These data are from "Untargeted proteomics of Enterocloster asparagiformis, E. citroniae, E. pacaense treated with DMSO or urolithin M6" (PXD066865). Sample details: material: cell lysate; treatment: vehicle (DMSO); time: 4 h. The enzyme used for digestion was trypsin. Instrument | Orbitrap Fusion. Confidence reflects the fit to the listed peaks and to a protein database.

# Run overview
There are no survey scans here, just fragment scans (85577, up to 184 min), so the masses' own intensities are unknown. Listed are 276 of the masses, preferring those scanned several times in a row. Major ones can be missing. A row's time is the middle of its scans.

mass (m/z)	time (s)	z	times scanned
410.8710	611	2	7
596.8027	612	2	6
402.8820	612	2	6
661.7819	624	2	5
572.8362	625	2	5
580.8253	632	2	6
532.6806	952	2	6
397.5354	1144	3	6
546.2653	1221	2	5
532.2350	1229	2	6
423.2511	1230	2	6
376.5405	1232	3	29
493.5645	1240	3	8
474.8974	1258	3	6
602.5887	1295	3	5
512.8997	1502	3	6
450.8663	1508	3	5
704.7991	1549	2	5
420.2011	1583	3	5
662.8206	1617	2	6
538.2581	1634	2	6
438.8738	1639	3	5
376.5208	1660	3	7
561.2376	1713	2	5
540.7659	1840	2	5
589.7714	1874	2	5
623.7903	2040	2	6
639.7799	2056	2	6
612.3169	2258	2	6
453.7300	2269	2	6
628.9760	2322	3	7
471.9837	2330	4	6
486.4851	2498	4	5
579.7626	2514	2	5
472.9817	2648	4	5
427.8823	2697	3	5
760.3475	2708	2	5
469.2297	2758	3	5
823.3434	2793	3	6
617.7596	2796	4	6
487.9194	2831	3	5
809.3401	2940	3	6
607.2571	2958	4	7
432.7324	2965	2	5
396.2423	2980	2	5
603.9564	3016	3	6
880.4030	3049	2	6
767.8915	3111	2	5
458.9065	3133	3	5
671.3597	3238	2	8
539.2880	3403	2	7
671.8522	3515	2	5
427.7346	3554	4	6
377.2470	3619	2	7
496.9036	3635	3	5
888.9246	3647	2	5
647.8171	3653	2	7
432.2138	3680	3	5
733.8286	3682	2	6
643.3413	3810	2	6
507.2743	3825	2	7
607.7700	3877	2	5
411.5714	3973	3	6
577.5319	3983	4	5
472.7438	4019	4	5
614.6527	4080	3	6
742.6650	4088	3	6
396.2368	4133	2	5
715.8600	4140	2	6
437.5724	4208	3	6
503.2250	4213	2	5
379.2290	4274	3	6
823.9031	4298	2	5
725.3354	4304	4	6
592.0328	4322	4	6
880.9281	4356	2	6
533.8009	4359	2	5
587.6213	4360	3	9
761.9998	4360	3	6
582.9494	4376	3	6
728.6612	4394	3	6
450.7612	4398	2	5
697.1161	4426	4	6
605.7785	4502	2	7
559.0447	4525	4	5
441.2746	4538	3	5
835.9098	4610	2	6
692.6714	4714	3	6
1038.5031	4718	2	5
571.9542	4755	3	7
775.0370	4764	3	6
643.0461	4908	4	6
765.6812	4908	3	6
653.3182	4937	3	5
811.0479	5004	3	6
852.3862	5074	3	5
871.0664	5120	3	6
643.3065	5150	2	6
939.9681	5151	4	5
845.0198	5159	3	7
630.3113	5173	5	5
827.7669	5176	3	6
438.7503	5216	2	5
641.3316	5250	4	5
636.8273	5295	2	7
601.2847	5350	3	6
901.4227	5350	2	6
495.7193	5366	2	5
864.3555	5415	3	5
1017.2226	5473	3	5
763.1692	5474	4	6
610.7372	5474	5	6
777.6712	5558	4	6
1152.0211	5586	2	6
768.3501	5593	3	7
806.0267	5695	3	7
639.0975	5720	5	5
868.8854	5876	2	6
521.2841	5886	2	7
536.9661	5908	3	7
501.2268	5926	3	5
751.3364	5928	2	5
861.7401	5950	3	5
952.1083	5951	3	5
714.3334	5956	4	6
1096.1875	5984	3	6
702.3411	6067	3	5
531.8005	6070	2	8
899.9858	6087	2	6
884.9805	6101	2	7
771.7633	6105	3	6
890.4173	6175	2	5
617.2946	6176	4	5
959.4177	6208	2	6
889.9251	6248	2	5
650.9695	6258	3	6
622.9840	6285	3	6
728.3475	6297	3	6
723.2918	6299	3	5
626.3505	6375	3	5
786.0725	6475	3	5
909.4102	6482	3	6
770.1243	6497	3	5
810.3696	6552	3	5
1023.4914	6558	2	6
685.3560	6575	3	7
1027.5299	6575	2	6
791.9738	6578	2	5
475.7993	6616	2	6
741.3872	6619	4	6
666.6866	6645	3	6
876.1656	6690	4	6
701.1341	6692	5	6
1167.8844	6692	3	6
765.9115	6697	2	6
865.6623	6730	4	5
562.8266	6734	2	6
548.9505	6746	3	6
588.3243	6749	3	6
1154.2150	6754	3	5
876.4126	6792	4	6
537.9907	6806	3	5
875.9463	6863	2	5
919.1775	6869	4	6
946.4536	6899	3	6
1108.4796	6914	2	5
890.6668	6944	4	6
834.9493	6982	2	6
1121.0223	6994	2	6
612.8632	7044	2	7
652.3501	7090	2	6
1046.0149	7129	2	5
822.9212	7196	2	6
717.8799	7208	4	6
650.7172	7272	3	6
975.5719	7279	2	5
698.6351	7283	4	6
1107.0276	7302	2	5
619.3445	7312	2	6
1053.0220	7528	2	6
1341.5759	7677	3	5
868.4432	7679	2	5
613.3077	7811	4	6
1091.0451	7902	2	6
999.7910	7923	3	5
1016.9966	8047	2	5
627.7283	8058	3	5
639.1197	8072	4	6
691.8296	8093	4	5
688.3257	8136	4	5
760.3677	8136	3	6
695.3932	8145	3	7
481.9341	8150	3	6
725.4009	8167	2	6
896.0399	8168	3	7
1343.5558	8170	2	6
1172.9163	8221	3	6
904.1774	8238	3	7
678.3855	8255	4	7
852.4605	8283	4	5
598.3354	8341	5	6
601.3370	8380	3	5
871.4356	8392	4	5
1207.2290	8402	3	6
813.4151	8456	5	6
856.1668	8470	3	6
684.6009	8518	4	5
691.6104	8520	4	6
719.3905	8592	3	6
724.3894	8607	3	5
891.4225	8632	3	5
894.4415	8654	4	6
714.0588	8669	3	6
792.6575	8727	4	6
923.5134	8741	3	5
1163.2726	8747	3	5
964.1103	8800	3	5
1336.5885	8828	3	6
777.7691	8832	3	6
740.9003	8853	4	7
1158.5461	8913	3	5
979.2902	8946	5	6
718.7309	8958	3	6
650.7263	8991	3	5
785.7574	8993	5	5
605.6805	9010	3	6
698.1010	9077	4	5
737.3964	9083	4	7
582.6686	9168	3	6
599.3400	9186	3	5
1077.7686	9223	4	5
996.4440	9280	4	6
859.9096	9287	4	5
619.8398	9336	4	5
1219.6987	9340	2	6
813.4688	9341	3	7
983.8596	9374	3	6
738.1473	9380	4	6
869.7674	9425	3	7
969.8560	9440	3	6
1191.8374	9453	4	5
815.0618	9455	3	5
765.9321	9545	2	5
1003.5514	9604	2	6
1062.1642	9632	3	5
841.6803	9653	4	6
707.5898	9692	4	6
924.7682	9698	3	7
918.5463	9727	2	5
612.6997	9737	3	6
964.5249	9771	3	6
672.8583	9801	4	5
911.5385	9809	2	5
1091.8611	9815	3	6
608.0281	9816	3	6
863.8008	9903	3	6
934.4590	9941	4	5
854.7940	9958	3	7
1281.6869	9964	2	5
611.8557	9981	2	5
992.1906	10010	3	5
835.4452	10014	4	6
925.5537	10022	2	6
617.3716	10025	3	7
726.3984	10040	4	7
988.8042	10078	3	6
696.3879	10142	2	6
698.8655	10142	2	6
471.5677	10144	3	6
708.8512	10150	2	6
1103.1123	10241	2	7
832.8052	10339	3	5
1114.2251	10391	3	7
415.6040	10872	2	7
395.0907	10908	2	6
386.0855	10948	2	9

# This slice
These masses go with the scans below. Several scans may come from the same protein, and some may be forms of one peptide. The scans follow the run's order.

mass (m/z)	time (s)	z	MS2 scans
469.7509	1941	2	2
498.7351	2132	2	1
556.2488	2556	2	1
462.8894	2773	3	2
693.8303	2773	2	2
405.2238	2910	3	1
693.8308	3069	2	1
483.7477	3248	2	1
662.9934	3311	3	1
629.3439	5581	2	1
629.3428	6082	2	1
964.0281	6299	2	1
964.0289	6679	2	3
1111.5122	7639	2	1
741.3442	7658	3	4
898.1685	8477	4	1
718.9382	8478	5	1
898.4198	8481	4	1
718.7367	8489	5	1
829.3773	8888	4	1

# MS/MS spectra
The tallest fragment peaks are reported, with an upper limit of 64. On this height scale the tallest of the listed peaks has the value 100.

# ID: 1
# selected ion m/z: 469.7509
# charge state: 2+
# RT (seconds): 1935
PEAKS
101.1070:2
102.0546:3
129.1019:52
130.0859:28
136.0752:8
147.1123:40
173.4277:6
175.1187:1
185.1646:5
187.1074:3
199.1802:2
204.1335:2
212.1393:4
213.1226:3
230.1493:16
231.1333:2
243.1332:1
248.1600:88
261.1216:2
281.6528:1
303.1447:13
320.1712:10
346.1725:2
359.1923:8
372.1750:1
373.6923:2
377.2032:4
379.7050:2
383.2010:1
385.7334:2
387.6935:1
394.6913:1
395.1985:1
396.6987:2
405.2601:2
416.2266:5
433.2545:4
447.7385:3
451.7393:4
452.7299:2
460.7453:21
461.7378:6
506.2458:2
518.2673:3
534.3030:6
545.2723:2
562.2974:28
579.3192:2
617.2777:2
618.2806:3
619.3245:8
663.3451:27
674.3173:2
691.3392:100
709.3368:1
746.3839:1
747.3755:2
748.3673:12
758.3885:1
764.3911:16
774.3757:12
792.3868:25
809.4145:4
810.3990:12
Call: YRIEETK (secure)
Protein: Phosphoglycerate kinase (pgk, A0AA41K8E6, Enterocloster citroniae)
Ion assignments: 147.1123: y1, 248.1600: y2, 377.2032: y3, 506.2458: y4, 619.3245: y5, 320.1712: b2, 433.2545: b3, 562.2974: b4, 281.6528: b4++, 691.3392: b5, 346.1725: b5++, 792.3868: b6, 396.6987: b6++, 129.1019: y1-H2O, 130.0859: y1-NH3, 230.1493: y2-H2O, 231.1333: y2-NH3, 359.1923: y3-H2O, 379.7050: y6-NH3++, 303.1447: b2-NH3, 416.2266: b3-NH3, 545.2723: b4-NH3, 674.3173: b5-NH3, 774.3757: b6-H2O, 387.6935: b6-H2O++, 405.2601: a3, 534.3030: a4, 663.3451: a5, 764.3911: a6, 460.7453: parent-H2O++, 243.1332: internal IE, 372.1750: internal IEE, 101.1070: immonium K, 102.0546: immonium E, 136.0752: immonium Y

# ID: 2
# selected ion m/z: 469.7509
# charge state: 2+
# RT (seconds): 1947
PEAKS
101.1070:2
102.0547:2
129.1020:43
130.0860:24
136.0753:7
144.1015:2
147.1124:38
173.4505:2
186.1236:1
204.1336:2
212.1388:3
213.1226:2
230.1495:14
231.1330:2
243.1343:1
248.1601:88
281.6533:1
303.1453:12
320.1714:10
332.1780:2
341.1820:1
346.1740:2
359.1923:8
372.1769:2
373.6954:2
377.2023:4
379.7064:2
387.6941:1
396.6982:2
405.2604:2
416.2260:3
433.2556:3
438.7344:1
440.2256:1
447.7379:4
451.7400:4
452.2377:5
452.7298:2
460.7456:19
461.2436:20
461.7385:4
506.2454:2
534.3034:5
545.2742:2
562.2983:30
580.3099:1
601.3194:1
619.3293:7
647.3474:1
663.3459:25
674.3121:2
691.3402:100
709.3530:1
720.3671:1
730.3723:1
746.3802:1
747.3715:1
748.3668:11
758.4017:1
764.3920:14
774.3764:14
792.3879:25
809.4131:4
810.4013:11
The same precursor as scan 1 and at about the same time. Recurring here: scan 1's b5++, b6, b6++, y1, y2, y3, y4 and y5.
Call: YRIEETK (secure)
Protein: Phosphoglycerate kinase (pgk, A0AA41K8E6, Enterocloster citroniae)
Ion assignments: 147.1124: y1, 248.1601: y2, 377.2023: y3, 506.2454: y4, 619.3293: y5, 320.1714: b2, 433.2556: b3, 562.2983: b4, 281.6533: b4++, 691.3402: b5, 346.1740: b5++, 792.3879: b6, 396.6982: b6++, 129.1020: y1-H2O, 130.0860: y1-NH3, 230.1495: y2-H2O, 231.1330: y2-NH3, 359.1923: y3-H2O, 601.3194: y5-H2O, 758.4017: y6-NH3, 379.7064: y6-NH3++, 303.1453: b2-NH3, 416.2260: b3-NH3, 545.2742: b4-NH3, 674.3121: b5-NH3, 774.3764: b6-H2O, 387.6941: b6-H2O++, 405.2604: a3, 534.3034: a4, 663.3459: a5, 764.3920: a6, 460.7456: parent-H2O++, 243.1343: internal IE, 372.1769: internal IEE, 101.1070: immonium K, 102.0547: immonium E, 136.0753: immonium Y, 461.2436: parent-H2O++ M+1

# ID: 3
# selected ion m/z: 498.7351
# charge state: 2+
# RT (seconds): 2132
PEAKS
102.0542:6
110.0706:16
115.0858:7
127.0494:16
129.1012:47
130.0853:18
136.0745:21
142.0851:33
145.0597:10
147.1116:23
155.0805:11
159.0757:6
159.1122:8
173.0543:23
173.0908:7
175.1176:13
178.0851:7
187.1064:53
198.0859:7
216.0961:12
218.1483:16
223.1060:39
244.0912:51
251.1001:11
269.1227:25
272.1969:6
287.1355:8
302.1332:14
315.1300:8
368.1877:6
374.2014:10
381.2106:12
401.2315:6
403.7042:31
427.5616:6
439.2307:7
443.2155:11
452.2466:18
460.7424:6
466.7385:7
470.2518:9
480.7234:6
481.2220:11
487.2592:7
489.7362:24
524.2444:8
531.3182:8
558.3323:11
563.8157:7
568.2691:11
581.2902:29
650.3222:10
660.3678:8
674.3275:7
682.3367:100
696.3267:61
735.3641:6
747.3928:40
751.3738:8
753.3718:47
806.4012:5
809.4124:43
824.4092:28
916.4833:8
Call: GDAATEAYAK (secure)
Protein: Phosphoglycerate kinase (pgk, A0AA41K8E6, Enterocloster citroniae)
Ion assignments: 147.1116: y1, 218.1483: y2, 381.2106: y3, 452.2466: y4, 581.2902: y5, 682.3367: y6, 753.3718: y7, 824.4092: y8, 173.0543: b2, 244.0912: b3, 315.1300: b4, 129.1012: y1-H2O, 130.0853: y1-NH3, 735.3641: y7-H2O, 368.1877: y7-H2O++, 806.4012: y8-H2O, 403.7042: y8-H2O++, 145.0597: a2, 216.0961: a3, 287.1355: a4, 155.0805: internal AT-H2O, 173.0908: internal AT, 302.1332: internal ATE, 102.0542: immonium E, 136.0745: immonium Y

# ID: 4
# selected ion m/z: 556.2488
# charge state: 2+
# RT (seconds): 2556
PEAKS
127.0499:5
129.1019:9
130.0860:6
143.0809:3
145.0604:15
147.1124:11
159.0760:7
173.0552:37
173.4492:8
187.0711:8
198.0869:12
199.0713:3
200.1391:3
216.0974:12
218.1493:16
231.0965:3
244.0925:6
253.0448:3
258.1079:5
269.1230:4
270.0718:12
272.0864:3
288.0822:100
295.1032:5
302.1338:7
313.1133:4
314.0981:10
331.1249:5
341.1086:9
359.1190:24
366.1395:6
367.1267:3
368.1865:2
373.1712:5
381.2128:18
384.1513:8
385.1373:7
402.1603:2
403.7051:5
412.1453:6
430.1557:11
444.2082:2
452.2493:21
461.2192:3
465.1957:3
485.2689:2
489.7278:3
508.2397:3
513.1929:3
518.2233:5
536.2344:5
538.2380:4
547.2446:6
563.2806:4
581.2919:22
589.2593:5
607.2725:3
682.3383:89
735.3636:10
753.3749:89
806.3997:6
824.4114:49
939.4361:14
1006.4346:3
Compared with scan 3, this peptide measures about 115.03 Da heavier. The peaks in common include that scan's y1, y2, y3, y4, y5, y6, y7 and y8. Moved by the same mass: that scan's b2 to 288.0822 (b3 here), b3 to 359.1190 (b4 here), b4 to 430.1557 (b5 here).
Call: DGDAATEAYAK (secure)
Protein: Phosphoglycerate kinase (pgk, A0AA41K8E6, Enterocloster citroniae)
Ion assignments: 147.1124: y1, 218.1493: y2, 381.2128: y3, 452.2493: y4, 581.2919: y5, 682.3383: y6, 753.3749: y7, 824.4114: y8, 939.4361: y9, 173.0552: b2, 288.0822: b3, 359.1190: b4, 430.1557: b5, 129.1019: y1-H2O, 130.0860: y1-NH3, 200.1391: y2-H2O, 563.2806: y5-H2O, 735.3636: y7-H2O, 368.1865: y7-H2O++, 806.3997: y8-H2O, 403.7051: y8-H2O++, 461.2192: y9-H2O++, 489.7278: y10-H2O++, 270.0718: b3-H2O, 341.1086: b4-H2O, 412.1453: b5-H2O, 513.1929: b6-H2O, 145.0604: a2, 331.1249: a4, 402.1603: a5, 547.2446: parent-H2O++, 143.0809: internal AA, 159.0760: internal DA-CO, 187.0711: internal DA, 231.0965: internal TE, 244.0925: internal GDA, 258.1079: internal DAA, 302.1338: internal ATE, 373.1712: internal AATE, 465.1957: internal TEAY

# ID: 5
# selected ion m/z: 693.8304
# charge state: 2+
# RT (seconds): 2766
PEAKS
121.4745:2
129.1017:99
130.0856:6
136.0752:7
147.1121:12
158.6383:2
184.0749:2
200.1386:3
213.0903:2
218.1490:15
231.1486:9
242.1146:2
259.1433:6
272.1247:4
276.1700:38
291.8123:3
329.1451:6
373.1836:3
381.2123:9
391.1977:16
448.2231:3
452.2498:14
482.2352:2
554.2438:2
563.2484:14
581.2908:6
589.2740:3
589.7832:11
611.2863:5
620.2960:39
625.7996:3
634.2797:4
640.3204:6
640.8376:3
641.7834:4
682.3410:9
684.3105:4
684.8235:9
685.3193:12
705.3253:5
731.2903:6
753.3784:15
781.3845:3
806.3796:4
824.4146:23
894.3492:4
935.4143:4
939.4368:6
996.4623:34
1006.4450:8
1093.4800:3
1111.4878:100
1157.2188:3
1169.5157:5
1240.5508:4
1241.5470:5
Relative to scan 4, this peptide measures about 275.16 Da heavier. The peaks in common include that scan's y2, y3, y4, y5, y6, y7, y8 and y9. Moved by the same mass: that scan's b2 to 448.2231 (b4 here), b3 to 563.2484 (b5 here), b4 to 634.2797 (b6 here), b5 to 705.3253 (b7 here).
Call: FKDGDAATEAYAK (secure)
Protein: Phosphoglycerate kinase (pgk, A0AA41K8E6, Enterocloster citroniae)
Ion assignments: 147.1121: y1, 218.1490: y2, 381.2123: y3, 452.2498: y4, 581.2908: y5, 682.3410: y6, 753.3784: y7, 824.4146: y8, 939.4368: y9, 996.4623: y10, 1111.4878: y11, 620.2960: y12++, 276.1700: b2, 391.1977: b3, 448.2231: b4, 563.2484: b5, 634.2797: b6, 705.3253: b7, 806.3796: b8, 935.4143: b9, 1006.4450: b10, 1169.5157: b11, 1240.5508: b12, 129.1017: y1-H2O, 130.0856: y1-NH3, 200.1386: y2-H2O, 1093.4800: y11-H2O, 611.2863: y12-H2O++, 259.1433: b2-NH3, 373.1836: b3-H2O, 684.8235: parent-H2O++, 685.3193: parent-NH3++, 136.0752: immonium Y, 1241.5470: b12 M+1

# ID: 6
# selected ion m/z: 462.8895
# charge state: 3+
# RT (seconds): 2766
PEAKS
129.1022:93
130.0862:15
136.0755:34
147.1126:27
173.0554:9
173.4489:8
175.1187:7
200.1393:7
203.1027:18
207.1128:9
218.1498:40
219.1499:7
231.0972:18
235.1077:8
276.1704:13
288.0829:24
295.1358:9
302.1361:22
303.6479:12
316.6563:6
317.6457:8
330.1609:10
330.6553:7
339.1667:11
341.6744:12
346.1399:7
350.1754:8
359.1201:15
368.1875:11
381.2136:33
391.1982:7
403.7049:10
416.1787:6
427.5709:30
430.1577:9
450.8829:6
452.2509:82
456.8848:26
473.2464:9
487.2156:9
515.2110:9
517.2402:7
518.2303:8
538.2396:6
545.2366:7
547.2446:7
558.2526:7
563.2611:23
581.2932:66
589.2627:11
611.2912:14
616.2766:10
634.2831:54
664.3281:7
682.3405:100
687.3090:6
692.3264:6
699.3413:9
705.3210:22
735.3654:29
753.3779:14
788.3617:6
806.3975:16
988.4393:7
The same neutral mass as scan 5, at another charge and at about the same time. Shared peaks include scan 5's b7, y1, y2, y3, y4, y5, y6 and y7.
Call: FKDGDAATEAYAK (secure)
Protein: Phosphoglycerate kinase (pgk, A0AA41K8E6, Enterocloster citroniae)
Ion assignments: 147.1126: y1, 218.1498: y2, 381.2136: y3, 452.2509: y4, 581.2932: y5, 682.3405: y6, 341.6744: y6++, 753.3779: y7, 276.1704: b2, 391.1982: b3, 634.2831: b6, 317.6457: b6++, 705.3210: b7, 129.1022: y1-H2O, 130.0862: y1-NH3, 200.1393: y2-H2O, 664.3281: y6-H2O, 735.3654: y7-H2O, 368.1875: y7-H2O++, 806.3975: y8-H2O, 403.7049: y8-H2O++, 547.2446: y11-H2O++, 611.2912: y12-H2O++, 545.2366: b5-H2O, 616.2766: b6-H2O, 687.3090: b7-H2O, 788.3617: b8-H2O, 988.4393: b10-H2O, 456.8848: parent-H2O+++, 173.0554: internal DG, 203.1027: internal TE-CO, 207.1128: internal AY-CO, 231.0972: internal TE, 235.1077: internal AY, 288.0829: internal DGD, 302.1361: internal ATE, 359.1201: internal DGDA, 416.1787: internal KDGD, 136.0755: immonium Y

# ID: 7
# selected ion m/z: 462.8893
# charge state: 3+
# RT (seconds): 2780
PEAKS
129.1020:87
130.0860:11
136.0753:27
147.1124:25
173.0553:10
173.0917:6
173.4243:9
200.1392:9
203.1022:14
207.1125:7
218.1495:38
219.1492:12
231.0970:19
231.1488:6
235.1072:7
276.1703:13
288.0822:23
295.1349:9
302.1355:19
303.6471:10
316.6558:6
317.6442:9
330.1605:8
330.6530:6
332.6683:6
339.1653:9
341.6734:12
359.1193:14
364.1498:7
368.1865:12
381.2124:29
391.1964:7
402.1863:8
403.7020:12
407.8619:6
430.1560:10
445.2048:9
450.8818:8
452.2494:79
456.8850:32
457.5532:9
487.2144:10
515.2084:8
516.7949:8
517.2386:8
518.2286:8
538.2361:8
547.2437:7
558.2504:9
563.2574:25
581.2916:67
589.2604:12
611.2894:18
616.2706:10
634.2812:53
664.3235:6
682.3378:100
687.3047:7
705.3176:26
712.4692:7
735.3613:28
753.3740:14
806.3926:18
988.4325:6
Same neutral mass as scan 5, at another charge and at about the same time. The peaks in common include that scan's b7, y1, y2, y3, y4, y5, y6 and y7.
Call: FKDGDAATEAYAK (secure)
Protein: Phosphoglycerate kinase (pgk, A0AA41K8E6, Enterocloster citroniae)
Ion assignments: 147.1124: y1, 218.1495: y2, 381.2124: y3, 452.2494: y4, 581.2916: y5, 682.3378: y6, 341.6734: y6++, 753.3740: y7, 276.1703: b2, 391.1964: b3, 634.2812: b6, 317.6442: b6++, 705.3176: b7, 129.1020: y1-H2O, 130.0860: y1-NH3, 200.1392: y2-H2O, 664.3235: y6-H2O, 332.6683: y6-H2O++, 735.3613: y7-H2O, 368.1865: y7-H2O++, 403.7020: y8-H2O++, 547.2437: y11-H2O++, 611.2894: y12-H2O++, 616.2706: b6-H2O, 687.3047: b7-H2O, 988.4325: b10-H2O, 456.8850: parent-H2O+++, 173.0553: internal DG, 173.0917: internal AT, 203.1022: internal TE-CO, 207.1125: internal AY-CO, 231.0970: internal TE, 235.1072: internal AY, 288.0822: internal DGD, 302.1355: internal ATE, 359.1193: internal DGDA, 364.1498: internal EAY, 136.0753: immonium Y

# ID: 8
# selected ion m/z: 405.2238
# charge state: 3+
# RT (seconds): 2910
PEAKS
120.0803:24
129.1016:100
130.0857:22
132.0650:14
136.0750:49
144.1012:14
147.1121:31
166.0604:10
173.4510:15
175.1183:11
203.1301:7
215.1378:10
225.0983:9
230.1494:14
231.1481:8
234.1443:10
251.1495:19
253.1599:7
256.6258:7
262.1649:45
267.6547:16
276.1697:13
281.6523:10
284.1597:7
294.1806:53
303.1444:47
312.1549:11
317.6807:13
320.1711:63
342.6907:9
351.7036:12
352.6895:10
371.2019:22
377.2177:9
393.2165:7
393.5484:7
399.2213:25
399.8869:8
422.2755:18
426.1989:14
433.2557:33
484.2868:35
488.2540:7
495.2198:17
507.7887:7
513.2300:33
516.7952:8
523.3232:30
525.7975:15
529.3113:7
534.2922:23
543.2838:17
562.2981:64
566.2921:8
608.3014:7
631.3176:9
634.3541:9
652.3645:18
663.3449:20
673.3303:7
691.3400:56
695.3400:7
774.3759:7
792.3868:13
Against scan 1, the neutral mass is about 275.16 Da heavier. The peaks in common include that scan's b2, b3, b4, b4++, b5, b6 and y1. Moved by the same mass: that scan's y2 to 523.3232 (y4 here), y3 to 652.3645 (y5 here).
Call: YRIEETKFK (secure)
Protein: Phosphoglycerate kinase (pgk, A0AA41K8E6, Enterocloster citroniae)
Ion assignments: 147.1121: y1, 294.1806: y2, 422.2755: y3, 523.3232: y4, 262.1649: y4++, 652.3645: y5, 525.7975: y8++, 320.1711: b2, 433.2557: b3, 562.2981: b4, 281.6523: b4++, 691.3400: b5, 792.3868: b6, 129.1016: y1-H2O, 130.0857: y1-NH3, 276.1697: y2-H2O, 203.1301: y3-NH3++, 253.1599: y4-H2O++, 634.3541: y5-H2O, 317.6807: y5-H2O++, 516.7952: y8-H2O++, 303.1444: b2-NH3, 673.3303: b5-H2O, 774.3759: b6-H2O, 663.3449: a5, 399.2213: parent-H2O+++, 230.1494: internal TK, 377.2177: internal TKF, 120.0803: immonium F, 136.0750: immonium Y

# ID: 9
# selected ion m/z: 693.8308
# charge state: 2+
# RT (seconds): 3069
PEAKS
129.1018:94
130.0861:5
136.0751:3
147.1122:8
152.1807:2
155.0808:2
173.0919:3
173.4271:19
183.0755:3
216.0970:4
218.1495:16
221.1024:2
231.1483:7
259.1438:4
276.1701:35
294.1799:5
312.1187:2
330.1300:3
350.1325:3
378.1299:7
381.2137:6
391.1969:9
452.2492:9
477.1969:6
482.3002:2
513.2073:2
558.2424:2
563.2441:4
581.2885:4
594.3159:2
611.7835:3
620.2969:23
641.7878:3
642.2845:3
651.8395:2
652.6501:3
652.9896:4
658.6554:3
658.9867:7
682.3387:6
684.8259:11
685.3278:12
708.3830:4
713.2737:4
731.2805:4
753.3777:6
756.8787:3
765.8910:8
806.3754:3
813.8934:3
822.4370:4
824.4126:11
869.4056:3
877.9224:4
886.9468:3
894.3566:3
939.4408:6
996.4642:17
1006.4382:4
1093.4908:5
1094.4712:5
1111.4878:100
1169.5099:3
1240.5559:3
Same neutral mass as scan 6, at another charge, but 5 min later. Shared peaks include scan 6's b3, y1, y2, y3, y4, y5, y6 and y7.
Call: FKDGDAATEAYAK (secure)
Protein: Phosphoglycerate kinase (pgk, A0AA41K8E6, Enterocloster citroniae)
Ion assignments: 147.1122: y1, 218.1495: y2, 381.2137: y3, 452.2492: y4, 581.2885: y5, 682.3387: y6, 753.3777: y7, 824.4126: y8, 939.4408: y9, 996.4642: y10, 1111.4878: y11, 620.2969: y12++, 276.1701: b2, 391.1969: b3, 563.2441: b5, 806.3754: b8, 1006.4382: b10, 1169.5099: b11, 1240.5559: b12, 129.1018: y1-H2O, 130.0861: y1-NH3, 1094.4712: y11-NH3, 259.1438: b2-NH3, 684.8259: parent-H2O++, 155.0808: internal AT-H2O, 173.0919: internal AT, 136.0751: immonium Y, 685.3278: parent-H2O++ M+1

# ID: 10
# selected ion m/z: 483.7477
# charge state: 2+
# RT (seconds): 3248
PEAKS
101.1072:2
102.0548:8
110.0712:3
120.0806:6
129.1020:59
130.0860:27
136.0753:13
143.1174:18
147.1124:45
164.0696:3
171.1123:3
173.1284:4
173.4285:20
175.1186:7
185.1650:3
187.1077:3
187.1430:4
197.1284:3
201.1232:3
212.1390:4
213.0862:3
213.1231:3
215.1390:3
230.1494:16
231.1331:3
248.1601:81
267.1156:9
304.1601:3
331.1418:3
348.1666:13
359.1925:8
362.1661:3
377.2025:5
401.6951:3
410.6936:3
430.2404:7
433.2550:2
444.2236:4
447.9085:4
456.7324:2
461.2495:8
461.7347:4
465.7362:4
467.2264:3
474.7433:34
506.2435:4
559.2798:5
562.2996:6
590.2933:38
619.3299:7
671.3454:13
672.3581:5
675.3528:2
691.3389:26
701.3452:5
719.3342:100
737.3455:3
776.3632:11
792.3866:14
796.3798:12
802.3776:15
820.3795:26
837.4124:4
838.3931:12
Against scan 1, this peptide measures about 27.99 Da heavier. The peaks in common include scan 1's y1, y2, y3, y4 and y5. Shifted by that mass: scan 1's b2 to 348.1666, b3 to 461.2495, b4 to 590.2933, b5 to 719.3342, b6 to 820.3795.
Call: [+27.9949]-YRIEETK (probable)
Protein: Phosphoglycerate kinase (pgk, A0AA41K8E6, Enterocloster citroniae)
Ion assignments: 147.1124: y1, 248.1601: y2, 377.2025: y3, 506.2435: y4, 619.3299: y5, 348.1666: b2, 461.2495: b3, 590.2933: b4, 719.3342: b5, 820.3795: b6, 410.6936: b6++, 129.1020: y1-H2O, 130.0860: y1-NH3, 230.1494: y2-H2O, 231.1331: y2-NH3, 359.1925: y3-H2O, 331.1418: b2-NH3, 444.2236: b3-NH3, 802.3776: b6-H2O, 401.6951: b6-H2O++, 164.0696: a1, 433.2550: a3, 562.2996: a4, 691.3389: a5, 792.3866: a6, 474.7433: parent-H2O++, 101.1072: immonium K, 102.0548: immonium E, 136.0753: immonium Y

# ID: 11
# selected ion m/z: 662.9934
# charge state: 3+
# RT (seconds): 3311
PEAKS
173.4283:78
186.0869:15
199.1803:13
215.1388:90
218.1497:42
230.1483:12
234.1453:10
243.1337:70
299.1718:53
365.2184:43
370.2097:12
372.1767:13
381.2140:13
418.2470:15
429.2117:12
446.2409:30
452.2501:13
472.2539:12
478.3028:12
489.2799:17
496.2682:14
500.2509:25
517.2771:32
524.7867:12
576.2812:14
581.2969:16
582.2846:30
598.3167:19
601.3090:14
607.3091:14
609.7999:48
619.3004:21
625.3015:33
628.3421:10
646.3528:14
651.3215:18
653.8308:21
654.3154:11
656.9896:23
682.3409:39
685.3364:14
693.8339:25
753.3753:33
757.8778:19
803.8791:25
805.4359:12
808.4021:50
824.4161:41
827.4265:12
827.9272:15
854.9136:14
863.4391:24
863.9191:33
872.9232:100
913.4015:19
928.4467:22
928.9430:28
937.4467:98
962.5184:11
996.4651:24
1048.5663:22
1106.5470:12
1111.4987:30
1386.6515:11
Relative to scan 9, the neutral mass is about 600.31 Da heavier. Shared peaks include that scan's y3, y4, y5, y6, y7, y8, y10 and y11.
Call: IEETKFKDGDAATEAYAK (secure)
Protein: Phosphoglycerate kinase (pgk, A0AA41K8E6, Enterocloster citroniae)
Ion assignments: 218.1497: y2, 381.2140: y3, 452.2501: y4, 581.2969: y5, 682.3409: y6, 753.3753: y7, 824.4161: y8, 996.4651: y10, 1111.4987: y11, 1386.6515: y13, 693.8339: y13++, 757.8778: y14++, 808.4021: y15++, 872.9232: y16++, 937.4467: y17++, 625.3015: y17+++, 243.1337: b2, 372.1767: b3, 582.2846: b10++, 803.8791: b15++, 863.9191: y16-H2O++, 928.4467: y17-H2O++, 215.1388: a2, 656.9896: parent-H2O+++, 230.1483: internal TK, 928.9430: y17-H2O++ M+1

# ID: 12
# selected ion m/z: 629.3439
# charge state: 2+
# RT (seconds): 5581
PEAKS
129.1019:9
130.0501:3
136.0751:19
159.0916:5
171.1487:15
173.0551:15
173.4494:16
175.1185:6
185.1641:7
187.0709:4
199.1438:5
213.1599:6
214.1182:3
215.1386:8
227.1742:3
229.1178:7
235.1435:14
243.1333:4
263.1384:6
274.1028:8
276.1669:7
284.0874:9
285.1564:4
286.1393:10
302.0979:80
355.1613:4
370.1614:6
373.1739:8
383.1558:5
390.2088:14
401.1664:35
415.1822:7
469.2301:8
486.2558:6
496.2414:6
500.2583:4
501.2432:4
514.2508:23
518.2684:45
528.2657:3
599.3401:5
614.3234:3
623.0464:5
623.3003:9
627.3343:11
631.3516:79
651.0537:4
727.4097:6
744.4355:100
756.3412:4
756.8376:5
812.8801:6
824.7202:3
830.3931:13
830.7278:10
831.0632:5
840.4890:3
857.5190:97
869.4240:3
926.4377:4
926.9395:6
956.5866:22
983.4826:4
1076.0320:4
Call: DGEVLLLQNTR (secure)
Protein: Phosphoglycerate kinase (pgk, A0AA41K8E6, Enterocloster citroniae)
Ion assignments: 175.1185: y1, 276.1669: y2, 390.2088: y3, 518.2684: y4, 631.3516: y5, 744.4355: y6, 857.5190: y7, 956.5866: y8, 173.0551: b2, 302.0979: b3, 401.1664: b4, 514.2508: b5, 627.3343: b6, 500.2583: y4-H2O, 501.2432: y4-NH3, 614.3234: y5-NH3, 727.4097: y6-NH3, 840.4890: y7-NH3, 284.0874: b3-H2O, 383.1558: b4-H2O, 496.2414: b5-H2O, 274.1028: a3, 373.1739: a4, 486.2558: a5, 599.3401: a6, 185.1641: internal VL-CO, 187.0709: internal GE, 213.1599: internal VL, 227.1742: internal LL, 229.1178: internal EV, 286.1393: internal GEV

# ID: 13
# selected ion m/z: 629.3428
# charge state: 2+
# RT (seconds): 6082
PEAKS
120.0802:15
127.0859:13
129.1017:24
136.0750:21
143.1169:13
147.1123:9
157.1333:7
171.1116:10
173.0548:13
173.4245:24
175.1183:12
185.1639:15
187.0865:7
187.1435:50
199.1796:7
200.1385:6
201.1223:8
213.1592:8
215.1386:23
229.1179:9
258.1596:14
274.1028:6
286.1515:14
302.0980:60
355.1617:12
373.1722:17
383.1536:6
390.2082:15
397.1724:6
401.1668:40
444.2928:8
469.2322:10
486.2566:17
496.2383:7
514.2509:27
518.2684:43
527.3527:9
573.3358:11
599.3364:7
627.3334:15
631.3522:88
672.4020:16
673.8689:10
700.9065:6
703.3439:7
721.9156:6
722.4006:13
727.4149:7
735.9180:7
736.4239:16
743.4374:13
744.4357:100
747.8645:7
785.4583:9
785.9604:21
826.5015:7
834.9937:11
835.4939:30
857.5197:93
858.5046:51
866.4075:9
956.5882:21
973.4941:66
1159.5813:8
The same precursor as scan 12, but 8 min later. The peaks in common include that scan's b6, y1, y3, y4, y5, y6, y7 and y8.
Call: DGEVLLLQNTR (secure)
Protein: Phosphoglycerate kinase (pgk, A0AA41K8E6, Enterocloster citroniae)
Ion assignments: 175.1183: y1, 390.2082: y3, 518.2684: y4, 631.3522: y5, 744.4357: y6, 857.5197: y7, 956.5882: y8, 173.0548: b2, 302.0980: b3, 401.1668: b4, 514.2509: b5, 627.3334: b6, 727.4149: y6-NH3, 383.1536: b4-H2O, 496.2383: b5-H2O, 722.4006: b7-H2O, 274.1028: a3, 373.1722: a4, 486.2566: a5, 599.3364: a6, 185.1639: internal VL-CO, 201.1223: internal EV-CO, 213.1592: internal VL, 229.1179: internal EV
Another precursor seems to contribute: VWDDAVEAVVR (2+, m/z 629.82): 444.2928: y4, 573.3358: y5, 672.4020: y6, 743.4374: y7, 973.4941: y9

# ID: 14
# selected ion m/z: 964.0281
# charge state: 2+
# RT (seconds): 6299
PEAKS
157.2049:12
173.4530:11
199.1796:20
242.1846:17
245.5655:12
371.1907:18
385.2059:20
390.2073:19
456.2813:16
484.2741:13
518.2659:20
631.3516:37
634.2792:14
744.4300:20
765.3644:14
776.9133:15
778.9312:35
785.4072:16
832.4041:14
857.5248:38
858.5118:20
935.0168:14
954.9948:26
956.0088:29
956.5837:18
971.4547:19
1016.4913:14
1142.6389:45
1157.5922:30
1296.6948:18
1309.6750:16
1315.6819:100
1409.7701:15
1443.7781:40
Call: unidentified

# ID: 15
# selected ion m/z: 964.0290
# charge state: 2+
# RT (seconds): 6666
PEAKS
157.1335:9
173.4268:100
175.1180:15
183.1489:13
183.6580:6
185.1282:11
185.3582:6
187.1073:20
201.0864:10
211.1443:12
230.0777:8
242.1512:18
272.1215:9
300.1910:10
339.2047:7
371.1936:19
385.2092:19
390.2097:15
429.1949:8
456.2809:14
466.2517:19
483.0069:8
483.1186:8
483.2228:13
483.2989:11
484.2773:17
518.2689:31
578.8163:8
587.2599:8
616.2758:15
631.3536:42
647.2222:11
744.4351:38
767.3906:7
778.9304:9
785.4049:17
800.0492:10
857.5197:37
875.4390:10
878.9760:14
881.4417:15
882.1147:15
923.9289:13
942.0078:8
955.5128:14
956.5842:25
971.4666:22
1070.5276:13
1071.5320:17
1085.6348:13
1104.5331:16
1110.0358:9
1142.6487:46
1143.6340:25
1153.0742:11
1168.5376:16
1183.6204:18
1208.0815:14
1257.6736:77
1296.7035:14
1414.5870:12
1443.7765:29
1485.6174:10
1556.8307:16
Compared with scan 12, the neutral mass is about 669.37 Da heavier. The peaks in common include that scan's y1, y3, y4, y5, y6, y7 and y8. Moved by the same mass: that scan's b3 to 971.4666 (b9 here), b4 to 1070.5276 (b10 here), b5 to 1183.6204 (b11 here), b6 to 1296.7035 (b12 here).
Call: VAAELK[+58.0055]DGEVLLLQNTR (favoured)
Protein: Phosphoglycerate kinase (pgk, A0AA41K8E6, Enterocloster citroniae), if the peptide is right
Ion assignments: 175.1180: y1, 390.2097: y3, 518.2689: y4, 631.3536: y5, 744.4351: y6, 857.5197: y7, 956.5842: y8, 1085.6348: y9, 1142.6487: y10, 1257.6736: y11, 1443.7765: y12, 778.9304: y13++, 878.9760: y15++, 242.1512: b3, 371.1936: b4, 484.2773: b5, 785.4049: b7, 971.4666: b9, 1070.5276: b10, 1183.6204: b11, 1296.7035: b12, 767.3906: b7-H2O, 456.2809: a5, 955.5128: parent-NH3++, 201.0864: internal AE, 272.1215: internal AAE, 300.1910: internal LK[+58.0055], 385.2092: internal AAEL, 1071.5320: b10 M+1

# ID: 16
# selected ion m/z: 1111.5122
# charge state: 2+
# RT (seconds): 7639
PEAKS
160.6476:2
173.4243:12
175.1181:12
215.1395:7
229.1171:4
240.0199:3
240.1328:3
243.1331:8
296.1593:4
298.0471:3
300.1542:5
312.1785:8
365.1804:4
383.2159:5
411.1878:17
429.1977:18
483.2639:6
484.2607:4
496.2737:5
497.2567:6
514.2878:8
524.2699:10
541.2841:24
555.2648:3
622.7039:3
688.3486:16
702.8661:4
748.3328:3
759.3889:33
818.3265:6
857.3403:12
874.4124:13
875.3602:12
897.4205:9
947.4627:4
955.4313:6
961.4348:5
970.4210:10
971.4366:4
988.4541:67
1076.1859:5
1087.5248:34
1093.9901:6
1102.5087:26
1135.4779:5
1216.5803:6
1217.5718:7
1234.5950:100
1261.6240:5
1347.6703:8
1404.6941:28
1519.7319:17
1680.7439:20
Call: ELADLC[+58.0055]DGIFVNDAFGTAHR (probable)
Protein: Phosphoglycerate kinase (pgk, A0AA41K8E6, Enterocloster citroniae)
Ion assignments: 175.1181: y1, 312.1785: y2, 383.2159: y3, 484.2607: y4, 541.2841: y5, 688.3486: y6, 759.3889: y7, 874.4124: y8, 988.4541: y9, 1087.5248: y10, 1234.5950: y11, 1347.6703: y12, 1404.6941: y13, 702.8661: y13++, 1519.7319: y14, 1680.7439: y15, 897.4205: y16++, 243.1331: b2, 429.1977: b4, 818.3265: b7, 875.3602: b8, 1135.4779: b10, 971.4366: y9-NH3, 1216.5803: y11-H2O, 1217.5718: y11-NH3, 296.1593: b3-H2O, 411.1878: b4-H2O, 524.2699: b5-H2O, 857.3403: b8-H2O, 970.4210: b9-H2O, 215.1395: a2, 1102.5087: parent-H2O++, 229.1171: internal DL, 300.1542: internal LAD

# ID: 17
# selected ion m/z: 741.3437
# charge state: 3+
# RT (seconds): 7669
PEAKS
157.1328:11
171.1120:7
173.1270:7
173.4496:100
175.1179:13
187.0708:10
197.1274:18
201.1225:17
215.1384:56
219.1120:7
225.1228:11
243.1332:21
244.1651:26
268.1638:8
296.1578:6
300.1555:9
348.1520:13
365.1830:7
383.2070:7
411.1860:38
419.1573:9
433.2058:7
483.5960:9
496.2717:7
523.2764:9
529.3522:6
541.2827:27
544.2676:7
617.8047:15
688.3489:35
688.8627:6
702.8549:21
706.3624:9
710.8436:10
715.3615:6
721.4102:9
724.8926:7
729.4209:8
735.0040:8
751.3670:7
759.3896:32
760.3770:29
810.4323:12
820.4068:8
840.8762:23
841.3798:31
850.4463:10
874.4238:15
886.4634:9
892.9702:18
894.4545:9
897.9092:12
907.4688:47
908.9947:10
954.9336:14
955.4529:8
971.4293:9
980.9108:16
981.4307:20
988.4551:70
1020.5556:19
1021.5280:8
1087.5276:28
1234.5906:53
Same neutral mass as scan 16, in a different charge state. Recurring here: scan 16's y1, y5, y6, y7, y8, y9, y10 and y13++.
Call: ELADLC[+58.0055]DGIFVNDAFGTAHR (probable)
Protein: Phosphoglycerate kinase (pgk, A0AA41K8E6, Enterocloster citroniae)
Ion assignments: 175.1179: y1, 541.2827: y5, 688.3489: y6, 759.3896: y7, 874.4238: y8, 988.4551: y9, 1087.5276: y10, 544.2676: y10++, 617.8047: y11++, 702.8549: y13++, 760.3770: y14++, 840.8762: y15++, 954.9336: y17++, 243.1332: b2, 523.2764: y5-H2O, 971.4293: y9-NH3, 751.3670: y14-H2O++, 981.4307: y18-H2O++, 225.1228: b2-H2O, 296.1578: b3-H2O, 411.1860: b4-H2O, 215.1384: a2, 171.1120: internal GI, 187.0708: internal AD, 219.1120: internal AF, 300.1555: internal LAD, 433.2058: internal DGIF, 841.3798: y15++ M+1

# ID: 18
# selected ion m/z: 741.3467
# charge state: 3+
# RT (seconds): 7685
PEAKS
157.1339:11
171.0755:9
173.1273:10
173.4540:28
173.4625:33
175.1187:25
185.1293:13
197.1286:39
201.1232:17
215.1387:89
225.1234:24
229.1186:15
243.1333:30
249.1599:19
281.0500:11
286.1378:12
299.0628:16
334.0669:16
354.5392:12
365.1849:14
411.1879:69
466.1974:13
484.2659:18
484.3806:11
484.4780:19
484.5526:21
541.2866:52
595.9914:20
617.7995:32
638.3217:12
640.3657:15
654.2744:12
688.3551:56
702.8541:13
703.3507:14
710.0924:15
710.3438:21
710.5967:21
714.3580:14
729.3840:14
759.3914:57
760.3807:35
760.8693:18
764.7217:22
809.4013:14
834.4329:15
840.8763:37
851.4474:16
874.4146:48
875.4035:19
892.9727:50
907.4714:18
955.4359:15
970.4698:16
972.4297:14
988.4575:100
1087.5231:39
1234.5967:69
The same neutral mass as scan 16, at another charge. Shared peaks include scan 16's y5, y6, y7, y8, y9, y10, y11 and y13++.
Call: ELADLC[+58.0055]DGIFVNDAFGTAHR (probable)
Protein: Phosphoglycerate kinase (pgk, A0AA41K8E6, Enterocloster citroniae)
Ion assignments: 175.1187: y1, 484.2659: y4, 541.2866: y5, 688.3551: y6, 759.3914: y7, 874.4146: y8, 988.4575: y9, 1087.5231: y10, 1234.5967: y11, 617.7995: y11++, 702.8541: y13++, 760.3807: y14++, 840.8763: y15++, 243.1333: b2, 225.1234: b2-H2O, 411.1879: b4-H2O, 215.1387: a2, 157.1339: internal LA-CO, 185.1293: internal LA, 201.1232: internal DL-CO, 229.1186: internal DL, 286.1378: internal DGI, 703.3507: y13++ M+1

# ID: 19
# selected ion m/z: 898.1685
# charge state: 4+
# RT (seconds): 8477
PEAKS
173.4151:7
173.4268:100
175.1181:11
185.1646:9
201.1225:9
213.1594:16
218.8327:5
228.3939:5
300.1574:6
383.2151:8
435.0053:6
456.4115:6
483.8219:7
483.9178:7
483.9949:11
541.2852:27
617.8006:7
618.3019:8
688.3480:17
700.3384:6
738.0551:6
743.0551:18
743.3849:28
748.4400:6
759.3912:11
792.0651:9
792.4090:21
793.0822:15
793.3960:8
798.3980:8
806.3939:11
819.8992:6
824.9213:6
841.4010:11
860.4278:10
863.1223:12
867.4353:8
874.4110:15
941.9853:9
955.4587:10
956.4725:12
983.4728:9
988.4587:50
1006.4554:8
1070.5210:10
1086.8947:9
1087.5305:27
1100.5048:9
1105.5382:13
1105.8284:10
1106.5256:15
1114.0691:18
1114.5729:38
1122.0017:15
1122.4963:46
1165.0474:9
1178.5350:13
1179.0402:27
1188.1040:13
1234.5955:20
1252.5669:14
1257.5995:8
Relative to scan 18, the neutral mass is about 1367.63 Da heavier. Recurring here: that scan's y5, y6, y7, y8, y9, y10, y11 and y11++.
Call: FKDGDAATEAYAKELADLC[+58.0055]DGIFVNDAFGTAHR (probable)
Protein: Phosphoglycerate kinase (pgk, A0AA41K8E6, Enterocloster citroniae)
Ion assignments: 175.1181: y1, 383.2151: y3, 541.2852: y5, 688.3480: y6, 759.3912: y7, 874.4110: y8, 988.4587: y9, 1087.5305: y10, 1234.5955: y11, 617.8006: y11++, 1006.4554: b10, 841.4010: b16++, 955.4587: b18++, 1122.0017: b21++, 1178.5350: b22++, 1070.5210: y10-NH3, 300.1574: internal LAD, 618.3019: y11++ M+1, 1179.0402: b22++ M+1

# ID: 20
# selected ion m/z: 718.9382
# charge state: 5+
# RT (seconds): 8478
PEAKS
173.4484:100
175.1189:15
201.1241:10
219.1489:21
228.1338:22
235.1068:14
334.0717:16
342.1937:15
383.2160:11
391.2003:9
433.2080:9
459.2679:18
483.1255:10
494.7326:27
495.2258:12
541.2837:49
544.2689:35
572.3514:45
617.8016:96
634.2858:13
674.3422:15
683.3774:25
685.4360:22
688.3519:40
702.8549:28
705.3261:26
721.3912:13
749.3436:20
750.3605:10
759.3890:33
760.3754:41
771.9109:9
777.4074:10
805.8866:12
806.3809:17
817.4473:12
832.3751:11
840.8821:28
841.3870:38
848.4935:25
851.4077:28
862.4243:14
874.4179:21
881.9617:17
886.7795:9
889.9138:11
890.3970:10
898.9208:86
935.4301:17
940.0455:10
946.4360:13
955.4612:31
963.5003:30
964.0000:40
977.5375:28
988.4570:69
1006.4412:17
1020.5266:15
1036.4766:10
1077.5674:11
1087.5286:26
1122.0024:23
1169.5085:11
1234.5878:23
Call: FKDGDAATEAYAKELADLC[+58.0055]DGIFVNDAFGTAHR via the M+1 peak (probable)
Protein: Phosphoglycerate kinase (pgk, A0AA41K8E6, Enterocloster citroniae)
Ion assignments: 175.1189: y1, 383.2160: y3, 541.2837: y5, 688.3519: y6, 759.3890: y7, 874.4179: y8, 988.4570: y9, 494.7326: y9++, 1087.5286: y10, 544.2689: y10++, 1234.5878: y11, 617.8016: y11++, 674.3422: y12++, 702.8549: y13++, 760.3754: y14++, 840.8821: y15++, 391.2003: b3, 634.2858: b6, 705.3261: b7, 1006.4412: b10, 1169.5085: b11, 749.3436: b14++, 805.8866: b15++, 898.9208: b17++, 955.4612: b18++, 1122.0024: b21++, 889.9138: b17-H2O++, 890.3970: b17-NH3++, 235.1068: internal AY, 334.0717: internal C[+58.0055]DG, 433.2080: internal DGIF, 806.3809: b15++ M+1, 841.3870: y15++ M+1

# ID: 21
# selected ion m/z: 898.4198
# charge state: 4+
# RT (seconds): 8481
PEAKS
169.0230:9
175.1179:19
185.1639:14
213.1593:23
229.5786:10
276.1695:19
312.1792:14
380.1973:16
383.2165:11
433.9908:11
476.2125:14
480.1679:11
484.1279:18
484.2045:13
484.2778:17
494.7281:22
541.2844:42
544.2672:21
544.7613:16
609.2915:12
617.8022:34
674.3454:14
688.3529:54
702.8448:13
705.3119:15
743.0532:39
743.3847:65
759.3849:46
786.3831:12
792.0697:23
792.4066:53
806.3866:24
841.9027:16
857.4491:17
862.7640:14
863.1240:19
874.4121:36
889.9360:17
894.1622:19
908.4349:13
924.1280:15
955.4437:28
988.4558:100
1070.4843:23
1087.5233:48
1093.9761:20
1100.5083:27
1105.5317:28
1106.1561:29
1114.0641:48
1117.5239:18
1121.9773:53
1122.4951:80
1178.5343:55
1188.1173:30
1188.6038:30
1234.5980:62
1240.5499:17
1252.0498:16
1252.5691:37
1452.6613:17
Call: FKDGDAATEAYAKELADLC[+58.0055]DGIFVNDAFGTAHR via the M+1 peak (probable)
Protein: Phosphoglycerate kinase (pgk, A0AA41K8E6, Enterocloster citroniae)
Ion assignments: 175.1179: y1, 312.1792: y2, 383.2165: y3, 541.2844: y5, 688.3529: y6, 759.3849: y7, 380.1973: y7++, 874.4121: y8, 988.4558: y9, 494.7281: y9++, 1087.5233: y10, 544.2672: y10++, 1234.5980: y11, 617.8022: y11++, 674.3454: y12++, 702.8448: y13++, 276.1695: b2, 705.3119: b7, 1240.5499: b12, 955.4437: b18++, 1121.9773: b21++, 1178.5343: b22++, 1252.0498: b23++, 1070.4843: y10-NH3, 609.2915: y11-NH3++, 476.2125: internal FVND

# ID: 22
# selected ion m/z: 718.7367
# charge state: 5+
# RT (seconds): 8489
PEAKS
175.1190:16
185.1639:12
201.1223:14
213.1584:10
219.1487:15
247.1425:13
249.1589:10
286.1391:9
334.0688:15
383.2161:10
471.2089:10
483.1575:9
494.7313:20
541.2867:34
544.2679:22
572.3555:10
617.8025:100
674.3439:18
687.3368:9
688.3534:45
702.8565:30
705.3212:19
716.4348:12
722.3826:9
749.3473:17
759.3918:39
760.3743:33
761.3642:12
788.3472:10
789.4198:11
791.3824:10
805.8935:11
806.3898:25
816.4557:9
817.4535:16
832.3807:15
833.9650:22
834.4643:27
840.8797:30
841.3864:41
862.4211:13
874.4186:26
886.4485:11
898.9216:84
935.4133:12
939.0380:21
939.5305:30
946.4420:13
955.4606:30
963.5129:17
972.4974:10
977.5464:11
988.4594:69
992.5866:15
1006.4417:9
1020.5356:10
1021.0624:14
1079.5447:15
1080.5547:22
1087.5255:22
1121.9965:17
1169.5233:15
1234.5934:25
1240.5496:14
The same neutral mass as scan 19, at another charge and at about the same time. Shared peaks include scan 19's y5, y6, y7, y8, y9, y10, y11 and y11++.
Call: FKDGDAATEAYAKELADLC[+58.0055]DGIFVNDAFGTAHR (probable)
Protein: Phosphoglycerate kinase (pgk, A0AA41K8E6, Enterocloster citroniae)
Ion assignments: 175.1190: y1, 383.2161: y3, 541.2867: y5, 688.3534: y6, 759.3918: y7, 874.4186: y8, 988.4594: y9, 494.7313: y9++, 1087.5255: y10, 544.2679: y10++, 1234.5934: y11, 617.8025: y11++, 674.3439: y12++, 702.8565: y13++, 760.3743: y14++, 840.8797: y15++, 705.3212: b7, 935.4133: b9, 1006.4417: b10, 1169.5233: b11, 1240.5496: b12, 749.3473: b14++, 805.8935: b15++, 898.9216: b17++, 955.4606: b18++, 1121.9965: b21++, 219.1487: internal FV-CO, 247.1425: internal FV, 286.1391: internal DGI, 334.0688: internal C[+58.0055]DG, 841.3864: y15++ M+1

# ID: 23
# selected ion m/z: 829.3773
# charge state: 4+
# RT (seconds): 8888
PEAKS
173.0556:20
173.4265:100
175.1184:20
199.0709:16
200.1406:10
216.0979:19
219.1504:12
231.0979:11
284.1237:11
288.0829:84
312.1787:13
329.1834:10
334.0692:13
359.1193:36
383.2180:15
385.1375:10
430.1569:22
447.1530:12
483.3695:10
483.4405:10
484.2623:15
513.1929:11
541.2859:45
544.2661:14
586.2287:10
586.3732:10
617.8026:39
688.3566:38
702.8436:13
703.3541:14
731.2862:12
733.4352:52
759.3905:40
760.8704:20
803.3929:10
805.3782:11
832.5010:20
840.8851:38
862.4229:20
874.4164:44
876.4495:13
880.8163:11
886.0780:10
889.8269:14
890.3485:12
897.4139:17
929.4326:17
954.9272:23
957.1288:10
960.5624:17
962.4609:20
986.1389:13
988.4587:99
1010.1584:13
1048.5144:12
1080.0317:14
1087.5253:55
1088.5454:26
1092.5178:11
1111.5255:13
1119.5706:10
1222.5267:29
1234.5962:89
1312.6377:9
Compared with scan 19, the neutral mass is about 275.16 Da lighter. Recurring here: that scan's y5, y6, y7, y8, y9, y10, y11 and y11++. Shifted by that mass: scan 19's b10 to 731.2862 (b8 here).
Call: DGDAATEAYAKELADLC[+58.0055]DGIFVNDAFGTAHR (probable)
Protein: Phosphoglycerate kinase (pgk, A0AA41K8E6, Enterocloster citroniae)
Ion assignments: 175.1184: y1, 312.1787: y2, 383.2180: y3, 484.2623: y4, 541.2859: y5, 688.3566: y6, 759.3905: y7, 874.4164: y8, 988.4587: y9, 1087.5253: y10, 544.2661: y10++, 1234.5962: y11, 617.8026: y11++, 702.8436: y13++, 840.8851: y15++, 897.4139: y16++, 954.9272: y17++, 1111.5255: y20++, 962.4609: y26+++, 986.1389: y27+++, 173.0556: b2, 288.0829: b3, 359.1193: b4, 430.1569: b5, 731.2862: b8, 1222.5267: b12, 513.1929: b6-H2O, 200.1406: internal AK, 231.0979: internal TE, 329.1834: internal AKE, 334.0692: internal C[+58.0055]DG, 447.1530: internal LC[+58.0055]DG

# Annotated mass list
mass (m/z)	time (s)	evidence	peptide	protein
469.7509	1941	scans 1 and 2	YRIEETK	pgk
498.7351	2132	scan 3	GDAATEAYAK	pgk
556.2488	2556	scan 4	DGDAATEAYAK	pgk
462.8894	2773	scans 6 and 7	FKDGDAATEAYAK	pgk
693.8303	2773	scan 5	FKDGDAATEAYAK	pgk
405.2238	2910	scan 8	YRIEETKFK	pgk
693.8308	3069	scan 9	FKDGDAATEAYAK	pgk
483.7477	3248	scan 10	[+27.9949]-YRIEETK	pgk
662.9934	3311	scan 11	IEETKFKDGDAATEAYAK	pgk
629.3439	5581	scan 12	DGEVLLLQNTR	pgk
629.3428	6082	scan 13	DGEVLLLQNTR	pgk
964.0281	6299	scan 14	unknown	-
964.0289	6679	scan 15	VAAELK[+58.0055]DGEVLLLQNTR (uncertain)	pgk, if the peptide is right
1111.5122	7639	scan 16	ELADLC[+58.0055]DGIFVNDAFGTAHR	pgk
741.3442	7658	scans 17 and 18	ELADLC[+58.0055]DGIFVNDAFGTAHR	pgk
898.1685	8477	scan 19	FKDGDAATEAYAKELADLC[+58.0055]DGIFVNDAFGTAHR	pgk
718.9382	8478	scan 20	FKDGDAATEAYAKELADLC[+58.0055]DGIFVNDAFGTAHR via the M+1 peak	pgk
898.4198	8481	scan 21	FKDGDAATEAYAKELADLC[+58.0055]DGIFVNDAFGTAHR via the M+1 peak	pgk
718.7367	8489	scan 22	FKDGDAATEAYAKELADLC[+58.0055]DGIFVNDAFGTAHR	pgk
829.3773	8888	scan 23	DGDAATEAYAKELADLC[+58.0055]DGIFVNDAFGTAHR	pgk

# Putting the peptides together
- Scans 1, 2, 3, 4, 5, 6, 7, 8, 9, 10, 11, 12, 13, 16, 17, 18, 19, 20, 21, 22 and 23: 10 peptides of Phosphoglycerate kinase (pgk, A0AA41K8E6, Enterocloster citroniae). These scans cover residues 112-162 of its 405 residues. Scan 15 may belong here too.